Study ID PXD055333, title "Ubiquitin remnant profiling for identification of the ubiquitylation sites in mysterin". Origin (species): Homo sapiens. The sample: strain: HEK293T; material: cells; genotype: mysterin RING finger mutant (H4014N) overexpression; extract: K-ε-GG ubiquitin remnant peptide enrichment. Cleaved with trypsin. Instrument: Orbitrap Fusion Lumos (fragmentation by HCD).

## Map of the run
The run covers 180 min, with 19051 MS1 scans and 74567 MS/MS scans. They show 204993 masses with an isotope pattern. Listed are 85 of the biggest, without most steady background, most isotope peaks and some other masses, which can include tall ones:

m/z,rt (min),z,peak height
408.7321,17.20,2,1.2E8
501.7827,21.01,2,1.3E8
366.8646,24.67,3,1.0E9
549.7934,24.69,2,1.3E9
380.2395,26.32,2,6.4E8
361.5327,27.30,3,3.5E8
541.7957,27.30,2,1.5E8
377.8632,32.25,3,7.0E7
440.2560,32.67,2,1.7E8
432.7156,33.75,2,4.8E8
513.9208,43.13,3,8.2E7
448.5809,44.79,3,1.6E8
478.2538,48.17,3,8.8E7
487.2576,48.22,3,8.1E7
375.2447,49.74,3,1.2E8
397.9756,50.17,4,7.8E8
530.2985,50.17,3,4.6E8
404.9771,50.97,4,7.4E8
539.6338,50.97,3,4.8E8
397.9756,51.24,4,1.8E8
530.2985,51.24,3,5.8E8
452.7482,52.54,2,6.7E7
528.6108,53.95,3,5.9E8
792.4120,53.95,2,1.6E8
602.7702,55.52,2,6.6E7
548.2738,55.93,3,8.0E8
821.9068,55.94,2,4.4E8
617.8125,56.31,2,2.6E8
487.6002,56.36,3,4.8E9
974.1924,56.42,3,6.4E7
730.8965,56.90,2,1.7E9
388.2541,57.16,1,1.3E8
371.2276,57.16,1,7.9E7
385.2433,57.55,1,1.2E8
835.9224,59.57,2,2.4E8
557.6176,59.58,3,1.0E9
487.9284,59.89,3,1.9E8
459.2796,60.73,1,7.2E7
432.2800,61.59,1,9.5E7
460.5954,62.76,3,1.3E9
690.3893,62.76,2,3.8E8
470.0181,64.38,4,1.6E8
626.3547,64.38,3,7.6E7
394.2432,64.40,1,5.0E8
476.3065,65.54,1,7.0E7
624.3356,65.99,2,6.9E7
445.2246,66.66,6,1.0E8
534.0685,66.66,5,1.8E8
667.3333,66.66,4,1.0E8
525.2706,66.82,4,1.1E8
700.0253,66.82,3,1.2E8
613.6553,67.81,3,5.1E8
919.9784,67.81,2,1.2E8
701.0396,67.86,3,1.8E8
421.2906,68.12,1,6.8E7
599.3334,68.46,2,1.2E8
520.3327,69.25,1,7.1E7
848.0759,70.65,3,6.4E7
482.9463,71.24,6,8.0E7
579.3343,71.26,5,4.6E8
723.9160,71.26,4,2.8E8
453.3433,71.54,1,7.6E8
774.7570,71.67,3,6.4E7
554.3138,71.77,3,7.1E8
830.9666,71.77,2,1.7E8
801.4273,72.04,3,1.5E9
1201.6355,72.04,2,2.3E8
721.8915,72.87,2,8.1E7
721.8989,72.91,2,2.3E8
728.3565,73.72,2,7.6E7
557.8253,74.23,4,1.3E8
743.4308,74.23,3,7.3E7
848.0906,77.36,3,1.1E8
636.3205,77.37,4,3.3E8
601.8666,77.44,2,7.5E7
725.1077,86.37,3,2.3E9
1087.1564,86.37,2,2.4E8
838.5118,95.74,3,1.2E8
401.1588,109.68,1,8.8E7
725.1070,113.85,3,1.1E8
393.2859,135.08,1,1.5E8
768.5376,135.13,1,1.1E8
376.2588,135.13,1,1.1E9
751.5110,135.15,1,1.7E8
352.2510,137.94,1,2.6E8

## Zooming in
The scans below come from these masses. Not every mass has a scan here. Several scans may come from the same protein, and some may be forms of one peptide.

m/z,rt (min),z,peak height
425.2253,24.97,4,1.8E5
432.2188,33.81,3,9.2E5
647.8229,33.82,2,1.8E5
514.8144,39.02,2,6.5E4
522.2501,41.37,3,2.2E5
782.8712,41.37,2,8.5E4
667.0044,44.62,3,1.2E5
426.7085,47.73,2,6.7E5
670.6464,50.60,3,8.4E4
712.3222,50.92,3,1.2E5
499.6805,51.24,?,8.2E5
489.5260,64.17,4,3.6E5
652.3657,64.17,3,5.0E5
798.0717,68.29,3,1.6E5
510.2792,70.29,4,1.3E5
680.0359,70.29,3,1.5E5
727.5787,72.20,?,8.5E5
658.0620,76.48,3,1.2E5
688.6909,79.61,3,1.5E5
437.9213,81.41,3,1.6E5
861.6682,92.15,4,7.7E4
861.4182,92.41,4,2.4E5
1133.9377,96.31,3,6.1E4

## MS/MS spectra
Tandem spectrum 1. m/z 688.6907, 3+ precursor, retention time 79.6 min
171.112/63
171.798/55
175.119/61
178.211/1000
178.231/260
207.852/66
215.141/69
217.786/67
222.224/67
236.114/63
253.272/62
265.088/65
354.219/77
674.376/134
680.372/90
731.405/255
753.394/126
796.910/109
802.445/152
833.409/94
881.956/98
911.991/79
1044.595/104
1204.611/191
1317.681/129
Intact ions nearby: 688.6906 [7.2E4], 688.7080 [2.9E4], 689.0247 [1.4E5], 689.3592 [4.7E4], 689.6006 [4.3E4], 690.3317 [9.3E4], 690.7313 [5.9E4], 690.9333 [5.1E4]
Assigned peaks:
* 175.119 = y1
* 674.376 = y6
* 731.405 = y7
* 802.445 = y8
* 1044.595 = y9
* 1204.611 = y10
* 1317.681 = y11
* 753.394 = y13++
* 796.910 = y14++
* 881.956 = y16++
* 171.112 = b2
* 215.141 = int TL
Best hit: GLMGISSTLC[+57.0215]K[+114.0429]AGADSLLR - confident, 99%
Protein: NF-kappa-B inhibitor epsilon (NFKBIE, O00221)

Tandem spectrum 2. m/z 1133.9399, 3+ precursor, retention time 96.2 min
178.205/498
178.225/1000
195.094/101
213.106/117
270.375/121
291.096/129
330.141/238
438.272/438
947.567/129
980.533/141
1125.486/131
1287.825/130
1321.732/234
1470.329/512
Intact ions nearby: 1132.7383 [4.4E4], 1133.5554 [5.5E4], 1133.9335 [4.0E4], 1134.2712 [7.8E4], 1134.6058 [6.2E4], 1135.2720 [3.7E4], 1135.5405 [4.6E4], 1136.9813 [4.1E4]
Assigned peaks:
* 438.272 = y4
* 947.567 = y9
* 1321.732 = y24++
* 1470.329 = y27++
* 330.141 = b3
Best hit: SNQMPSLGALYSAEHGLLLEK[+114.0429]VGPELLPPPK - tentative, 60%
Protein: DNA polymerase epsilon catalytic subunit A (POLE, Q07864), if the peptide is right

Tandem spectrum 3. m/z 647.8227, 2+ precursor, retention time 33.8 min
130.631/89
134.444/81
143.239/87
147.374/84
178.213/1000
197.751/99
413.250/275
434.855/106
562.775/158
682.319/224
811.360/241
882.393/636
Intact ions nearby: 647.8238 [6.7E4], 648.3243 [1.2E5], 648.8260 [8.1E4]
Assigned peaks:
* 682.319 = y6
* 811.360 = y7
* 882.393 = y8
* 562.775 = y9++
* 413.250 = b3
Best hit: VAK[+114.0429]AEEGASYR - fairly confident, 90%
Protein: DNA polymerase epsilon catalytic subunit A (POLE, Q07864)

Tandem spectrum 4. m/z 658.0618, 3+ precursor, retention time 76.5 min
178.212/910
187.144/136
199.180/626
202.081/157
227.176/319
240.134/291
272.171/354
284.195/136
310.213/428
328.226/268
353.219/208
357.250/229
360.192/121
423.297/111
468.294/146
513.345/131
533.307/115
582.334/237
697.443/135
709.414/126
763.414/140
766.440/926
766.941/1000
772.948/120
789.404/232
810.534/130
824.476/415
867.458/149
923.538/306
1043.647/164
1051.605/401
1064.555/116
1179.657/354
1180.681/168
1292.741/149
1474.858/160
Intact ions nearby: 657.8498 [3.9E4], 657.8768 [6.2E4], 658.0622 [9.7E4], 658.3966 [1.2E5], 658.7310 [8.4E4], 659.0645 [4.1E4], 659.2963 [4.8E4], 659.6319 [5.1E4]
Assigned peaks:
* 272.171 = y2
* 468.294 = y4
* 582.334 = y5
* 824.476 = y6
* 923.538 = y7
* 1051.605 = y8
* 1179.657 = y9
* 1292.741 = y10
* 766.440 = y13++
* 227.176 = b2
* 328.226 = b3
* 310.213 = b3-H2O
* 423.297 = b4-H2O
* 199.180 = a2
* 240.134 = int PAA
* 353.219 = int IPAA
* 766.941 = y13++ M+1
Best hit: IITIPAALQQVK[+114.0429]NPVPR - confident, 99%
Protein: DNA polymerase epsilon catalytic subunit A (POLE, Q07864)

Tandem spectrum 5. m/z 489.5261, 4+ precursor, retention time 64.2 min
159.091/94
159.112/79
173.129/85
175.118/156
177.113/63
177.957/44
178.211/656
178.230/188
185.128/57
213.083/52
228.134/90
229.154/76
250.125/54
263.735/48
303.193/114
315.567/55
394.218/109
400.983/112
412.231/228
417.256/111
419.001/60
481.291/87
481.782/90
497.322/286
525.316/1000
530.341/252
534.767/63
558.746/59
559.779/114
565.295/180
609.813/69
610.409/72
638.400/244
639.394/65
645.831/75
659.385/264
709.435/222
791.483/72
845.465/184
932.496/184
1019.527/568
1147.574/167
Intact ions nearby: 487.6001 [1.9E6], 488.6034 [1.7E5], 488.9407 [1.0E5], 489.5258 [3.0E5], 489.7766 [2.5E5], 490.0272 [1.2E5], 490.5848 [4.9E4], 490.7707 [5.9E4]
Assigned peaks:
* 175.118 = y1
* 417.256 = y2
* 530.341 = y3
* 659.385 = y4
* 845.465 = y5
* 932.496 = y6
* 1019.527 = y7
* 412.231 = b4
* 525.316 = b5
* 638.400 = b6
* 709.435 = b7
* 565.295 = y8-H2O++
* 394.218 = b4-H2O
* 791.483 = b8-NH3
* 497.322 = a5
* 610.409 = a6
* 185.128 = int IA
* 228.134 = int VQ
* 159.091 = imm(W)
Best hit: RGPTLIAVQSSWELK[+114.0429]R - confident, 99%
Protein: DNA polymerase epsilon catalytic subunit A (POLE, Q07864)

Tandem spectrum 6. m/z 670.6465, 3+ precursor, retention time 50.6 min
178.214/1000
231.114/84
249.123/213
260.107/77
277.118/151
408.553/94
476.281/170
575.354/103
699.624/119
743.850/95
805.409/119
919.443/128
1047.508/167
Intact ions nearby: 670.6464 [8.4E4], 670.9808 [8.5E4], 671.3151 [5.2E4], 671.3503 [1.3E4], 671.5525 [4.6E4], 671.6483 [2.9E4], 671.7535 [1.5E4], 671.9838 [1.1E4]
Assigned peaks:
* 476.281 = y3
* 575.354 = y4
* 805.409 = y6
* 919.443 = y7
* 1047.508 = y8
* 277.118 = b2
* 743.850 = y12-NH3++
* 249.123 = a2
* 231.114 = int VM
* 260.107 = int MQ
Best hit: EFVMQEAQQNDDVSK[+114.0429]K - fairly confident, 90%
Protein: Serine/threonine-protein phosphatase 4 regulatory subunit 3A (PPP4R3A, Q6IN85)

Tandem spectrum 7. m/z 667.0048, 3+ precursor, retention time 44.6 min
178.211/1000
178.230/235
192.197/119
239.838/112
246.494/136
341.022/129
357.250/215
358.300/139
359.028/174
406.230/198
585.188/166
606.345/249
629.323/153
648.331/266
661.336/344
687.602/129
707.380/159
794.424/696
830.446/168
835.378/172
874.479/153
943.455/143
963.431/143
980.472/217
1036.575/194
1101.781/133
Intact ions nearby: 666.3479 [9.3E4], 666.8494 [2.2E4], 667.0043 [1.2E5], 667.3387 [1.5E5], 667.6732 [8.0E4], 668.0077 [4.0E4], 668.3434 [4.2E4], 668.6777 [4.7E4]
Assigned peaks:
* 406.230 = y4
* 606.345 = y6
* 707.380 = y7
* 794.424 = y8
* 1036.575 = y9
* 835.378 = b7
* 963.431 = b8
* 661.336 = p-NH3+++
Best hit: KLEDYGEQK[+114.0429]STSISTAK - fairly confident, 90%
Protein: DNA polymerase epsilon catalytic subunit A (POLE, Q07864)

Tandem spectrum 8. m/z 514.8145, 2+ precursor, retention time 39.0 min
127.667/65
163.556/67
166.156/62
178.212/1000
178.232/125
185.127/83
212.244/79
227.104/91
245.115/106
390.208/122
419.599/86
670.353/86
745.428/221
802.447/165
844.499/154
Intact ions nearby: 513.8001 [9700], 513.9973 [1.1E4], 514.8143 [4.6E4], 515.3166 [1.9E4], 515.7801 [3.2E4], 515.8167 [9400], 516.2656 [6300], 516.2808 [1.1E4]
Assigned peaks:
* 390.208 = y4
* 745.428 = y6
* 844.499 = y7
* 185.127 = b2
Best hit: ALVLK[+114.0429]GASR - fairly confident, 90%
Protein: NF-kappa-B inhibitor epsilon (NFKBIE, O00221)

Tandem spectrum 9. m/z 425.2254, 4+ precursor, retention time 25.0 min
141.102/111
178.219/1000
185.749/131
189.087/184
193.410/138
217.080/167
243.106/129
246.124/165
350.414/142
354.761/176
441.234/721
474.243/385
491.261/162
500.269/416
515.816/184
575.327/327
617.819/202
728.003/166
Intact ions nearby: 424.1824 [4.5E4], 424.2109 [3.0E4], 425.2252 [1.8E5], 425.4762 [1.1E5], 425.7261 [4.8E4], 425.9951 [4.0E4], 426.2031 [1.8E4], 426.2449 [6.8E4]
Assigned peaks:
* 474.243 = y4
* 441.234 = b7++
Best hit: RRPEQVDTK[+114.0429]NQGR - tentative, 60%
Protein: E3 ubiquitin-protein ligase MIB2 (MIB2, Q96AX9), if the peptide is right

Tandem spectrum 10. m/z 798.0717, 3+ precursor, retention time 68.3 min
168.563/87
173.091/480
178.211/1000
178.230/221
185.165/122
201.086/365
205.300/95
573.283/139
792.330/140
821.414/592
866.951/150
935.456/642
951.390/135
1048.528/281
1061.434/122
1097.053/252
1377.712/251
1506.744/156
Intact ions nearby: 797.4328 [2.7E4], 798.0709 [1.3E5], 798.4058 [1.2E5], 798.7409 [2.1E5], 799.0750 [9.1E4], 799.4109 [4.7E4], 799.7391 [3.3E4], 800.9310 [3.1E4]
Assigned peaks:
* 821.414 = y7
* 935.456 = y8
* 1048.528 = y9
* 1377.712 = y11
* 1506.744 = y12
* 866.951 = y14++
* 201.086 = b2
* 173.091 = a2
Best hit: AESDGSLLLESK[+114.0429]INPNTAYQK - fairly confident, 90%
Protein: Serine/threonine-protein phosphatase 4 regulatory subunit 3A (PPP4R3A, Q6IN85) (or a close relative)

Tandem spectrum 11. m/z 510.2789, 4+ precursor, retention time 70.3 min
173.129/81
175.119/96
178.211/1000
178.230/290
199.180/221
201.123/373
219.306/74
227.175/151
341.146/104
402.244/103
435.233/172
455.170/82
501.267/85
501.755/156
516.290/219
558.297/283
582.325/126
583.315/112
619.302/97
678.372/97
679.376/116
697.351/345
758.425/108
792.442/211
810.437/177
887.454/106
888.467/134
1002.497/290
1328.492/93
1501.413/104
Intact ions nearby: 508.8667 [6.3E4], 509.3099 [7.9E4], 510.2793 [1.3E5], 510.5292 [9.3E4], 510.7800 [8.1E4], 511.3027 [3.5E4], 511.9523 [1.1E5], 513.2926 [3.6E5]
Assigned peaks:
* 175.119 = y1
* 402.244 = y3
* 516.290 = y4
* 758.425 = y5
* 887.454 = y6
* 1002.497 = y7
* 501.755 = y7++
* 558.297 = y8++
* 583.315 = b5
* 697.351 = b6
* 810.437 = b7
* 435.233 = y6-H2O++
* 201.123 = a2
* 199.180 = int LL-CO
* 227.175 = int LL
* 341.146 = int PEN
Best hit: DLKPENLLLDEK[+114.0429]NNIR - confident, 99%
Protein: Serine/threonine-protein kinase BRSK2 (BRSK2, Q8IWQ3) (or a close relative)

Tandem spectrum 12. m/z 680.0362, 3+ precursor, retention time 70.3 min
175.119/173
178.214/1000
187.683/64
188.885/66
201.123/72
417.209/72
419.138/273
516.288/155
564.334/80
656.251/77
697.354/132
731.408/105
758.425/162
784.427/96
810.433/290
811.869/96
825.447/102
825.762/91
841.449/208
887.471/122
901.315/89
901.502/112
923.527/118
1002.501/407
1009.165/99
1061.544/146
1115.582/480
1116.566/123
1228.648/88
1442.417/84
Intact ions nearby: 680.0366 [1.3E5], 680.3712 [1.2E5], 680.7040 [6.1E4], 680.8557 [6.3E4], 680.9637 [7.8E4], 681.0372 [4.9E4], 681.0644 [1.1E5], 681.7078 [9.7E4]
The same neutral mass as scan 11, in a different charge state and at about the same time. Shared peaks include that scan's b6, b7, y1, y4, y5, y6 and y7.
Assigned peaks:
* 175.119 = y1
* 516.288 = y4
* 758.425 = y5
* 887.471 = y6
* 1002.501 = y7
* 1115.582 = y8
* 1228.648 = y9
* 841.449 = y13++
* 697.354 = b6
* 810.433 = b7
* 923.527 = b8
* 201.123 = a2
Best hit: DLKPENLLLDEK[+114.0429]NNIR - confident, 99%
Protein: Serine/threonine-protein kinase BRSK2 (BRSK2, Q8IWQ3) (or a close relative)

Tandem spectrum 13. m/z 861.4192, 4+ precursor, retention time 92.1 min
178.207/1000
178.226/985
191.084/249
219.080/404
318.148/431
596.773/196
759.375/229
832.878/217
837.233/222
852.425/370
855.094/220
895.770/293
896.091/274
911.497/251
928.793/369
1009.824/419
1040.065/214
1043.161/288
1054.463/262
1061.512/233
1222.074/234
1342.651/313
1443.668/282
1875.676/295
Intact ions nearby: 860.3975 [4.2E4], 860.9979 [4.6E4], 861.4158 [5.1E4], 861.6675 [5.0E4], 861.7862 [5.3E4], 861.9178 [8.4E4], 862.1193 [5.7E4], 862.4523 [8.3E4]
Assigned peaks:
* 852.425 = y6
* 1443.668 = y11
* 1342.651 = y20++
* 219.080 = b2
* 318.148 = b3
* 759.375 = b7
* 596.773 = y9-NH3++
* 191.084 = a2
Best hit: SMVVGWVK[+114.0429]EITQYHNIYADNQVMHFYR - tentative, 60%
Protein: DNA polymerase epsilon catalytic subunit A (POLE, Q07864), if the peptide is right

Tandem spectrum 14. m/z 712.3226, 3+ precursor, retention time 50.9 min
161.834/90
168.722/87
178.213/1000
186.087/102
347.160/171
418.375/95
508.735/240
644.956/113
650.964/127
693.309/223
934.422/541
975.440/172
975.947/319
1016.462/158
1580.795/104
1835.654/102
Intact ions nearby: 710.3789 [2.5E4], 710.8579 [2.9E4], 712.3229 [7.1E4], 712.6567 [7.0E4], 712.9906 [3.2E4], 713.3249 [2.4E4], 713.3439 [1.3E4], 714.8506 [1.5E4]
Assigned peaks:
* 693.309 = y5
* 347.160 = y5++
* 934.422 = y8
* 975.440 = y15++
* 186.087 = b2
* 975.947 = y15++ M+1
Best hit: ANPYK[+114.0429]HFNDPGSPC[+57.0215]FNR - tentative, 60%
Protein: E3 ubiquitin-protein ligase RNF14 (RNF14, Q9UBS8), if the peptide is right

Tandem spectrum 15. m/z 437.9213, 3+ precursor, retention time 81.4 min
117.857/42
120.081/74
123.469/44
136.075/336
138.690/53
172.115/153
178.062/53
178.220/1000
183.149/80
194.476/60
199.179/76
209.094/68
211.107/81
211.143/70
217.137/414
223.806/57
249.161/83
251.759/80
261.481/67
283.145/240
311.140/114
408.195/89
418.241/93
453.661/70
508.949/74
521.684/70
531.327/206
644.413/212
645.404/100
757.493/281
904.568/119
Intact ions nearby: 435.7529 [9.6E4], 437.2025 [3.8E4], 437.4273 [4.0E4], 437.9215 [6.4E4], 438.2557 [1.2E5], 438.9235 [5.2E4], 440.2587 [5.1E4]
Assigned peaks:
* 418.241 = y3
* 531.327 = y4
* 644.413 = y5
* 757.493 = y6
* 904.568 = y7
* 408.195 = b3
* 217.137 = a2
* 283.145 = int YF-CO
* 311.140 = int YF
* 120.081 = imm(F)
* 136.075 = imm(Y)
Best hit: MIYFLLLDRK - confident, 99%
Protein: Serine/threonine-protein kinase BRSK2 (BRSK2, Q8IWQ3)

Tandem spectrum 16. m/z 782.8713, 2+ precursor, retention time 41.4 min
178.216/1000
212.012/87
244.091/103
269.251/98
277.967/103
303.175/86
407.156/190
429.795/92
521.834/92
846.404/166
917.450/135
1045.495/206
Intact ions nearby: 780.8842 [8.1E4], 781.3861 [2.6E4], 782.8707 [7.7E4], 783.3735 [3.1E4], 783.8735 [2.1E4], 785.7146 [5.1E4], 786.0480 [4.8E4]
Assigned peaks:
* 846.404 = y6
* 917.450 = y7
* 1045.495 = y8
* 244.091 = b2
* 407.156 = b3
Best hit: NEYLQADEANK[+114.0429]R - fairly confident, 90%
Protein: E3 ubiquitin-protein ligase RNF14 (RNF14, Q9UBS8)

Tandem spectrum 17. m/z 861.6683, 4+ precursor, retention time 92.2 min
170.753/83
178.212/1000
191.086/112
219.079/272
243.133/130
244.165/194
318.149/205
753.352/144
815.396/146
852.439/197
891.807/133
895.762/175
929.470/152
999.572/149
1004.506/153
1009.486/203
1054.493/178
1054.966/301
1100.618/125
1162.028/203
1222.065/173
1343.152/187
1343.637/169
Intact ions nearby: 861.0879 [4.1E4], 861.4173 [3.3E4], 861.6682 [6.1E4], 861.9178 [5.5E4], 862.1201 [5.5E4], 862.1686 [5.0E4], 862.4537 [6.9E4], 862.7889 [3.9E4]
Assigned peaks:
* 753.352 = y5
* 1009.486 = y23+++
* 219.079 = b2
* 318.149 = b3
* 191.086 = a2
Best hit: SMVVGWVK[+114.0429]EITQYHNIYADNQVMHFYR selected as M+1 - tentative, 55%
Protein: DNA polymerase epsilon catalytic subunit A (POLE, Q07864), if the peptide is right

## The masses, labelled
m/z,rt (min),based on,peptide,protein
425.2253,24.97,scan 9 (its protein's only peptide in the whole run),RRPEQVDTK[+114.0429]NQGR (uncertain),"MIB2, if the peptide is right (rests on one peptide)"
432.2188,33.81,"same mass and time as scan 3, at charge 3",VAK[+114.0429]AEEGASYR,POLE
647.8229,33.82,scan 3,VAK[+114.0429]AEEGASYR,POLE
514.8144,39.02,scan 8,ALVLK[+114.0429]GASR,NFKBIE
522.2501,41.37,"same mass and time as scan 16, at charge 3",NEYLQADEANK[+114.0429]R,RNF14
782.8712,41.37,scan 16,NEYLQADEANK[+114.0429]R,RNF14
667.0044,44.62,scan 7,KLEDYGEQK[+114.0429]STSISTAK,POLE
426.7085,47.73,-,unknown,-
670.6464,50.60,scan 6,EFVMQEAQQNDDVSK[+114.0429]K,PPP4R3A
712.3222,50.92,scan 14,ANPYK[+114.0429]HFNDPGSPC[+57.0215]FNR (uncertain),"RNF14, if the peptide is right"
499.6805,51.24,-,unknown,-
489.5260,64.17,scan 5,RGPTLIAVQSSWELK[+114.0429]R,POLE
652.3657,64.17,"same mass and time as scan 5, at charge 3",RGPTLIAVQSSWELK[+114.0429]R,POLE
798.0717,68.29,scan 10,AESDGSLLLESK[+114.0429]INPNTAYQK,PPP4R3A (or a close relative)
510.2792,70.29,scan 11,DLKPENLLLDEK[+114.0429]NNIR,BRSK2 (or a close relative)
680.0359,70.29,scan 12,DLKPENLLLDEK[+114.0429]NNIR,BRSK2 (or a close relative)
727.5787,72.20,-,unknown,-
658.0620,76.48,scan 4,IITIPAALQQVK[+114.0429]NPVPR,POLE
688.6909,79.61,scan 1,GLMGISSTLC[+57.0215]K[+114.0429]AGADSLLR,NFKBIE
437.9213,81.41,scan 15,MIYFLLLDRK,BRSK2
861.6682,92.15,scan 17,SMVVGWVK[+114.0429]EITQYHNIYADNQVMHFYR selected as M+1 (uncertain),"POLE, if the peptide is right"
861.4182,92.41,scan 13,SMVVGWVK[+114.0429]EITQYHNIYADNQVMHFYR (uncertain),"POLE, if the peptide is right"
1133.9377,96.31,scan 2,SNQMPSLGALYSAEHGLLLEK[+114.0429]VGPELLPPPK (uncertain),"POLE, if the peptide is right"

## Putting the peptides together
- Scans 1 and 8: 2 peptides of NF-kappa-B inhibitor epsilon (NFKBIE, O00221). These scans cover residues 312-320 and 448-466 of its 500 residues.
- Scans 3, 4, 5 and 7: 4 peptides of DNA polymerase epsilon catalytic subunit A (POLE, Q07864). These scans cover residues 1042-1058, 1144-1160, 1372-1382 and 1580-1595 of its 2286 residues. Scans 2, 13 and 17 may belong here too.
- Scans 6 and 10: 2 peptides of Serine/threonine-protein phosphatase 4 regulatory subunit 3A (PPP4R3A, Q6IN85). These scans cover residues 44-64 and 398-413 of its 833 residues. 1 of the peptides could also come from a close relative.
- Scans 11, 12 and 15: 2 peptides of Serine/threonine-protein kinase BRSK2 (BRSK2, Q8IWQ3). These scans cover residues 141-156 and 332-341 of its 736 residues. 1 of the peptides could also come from a close relative.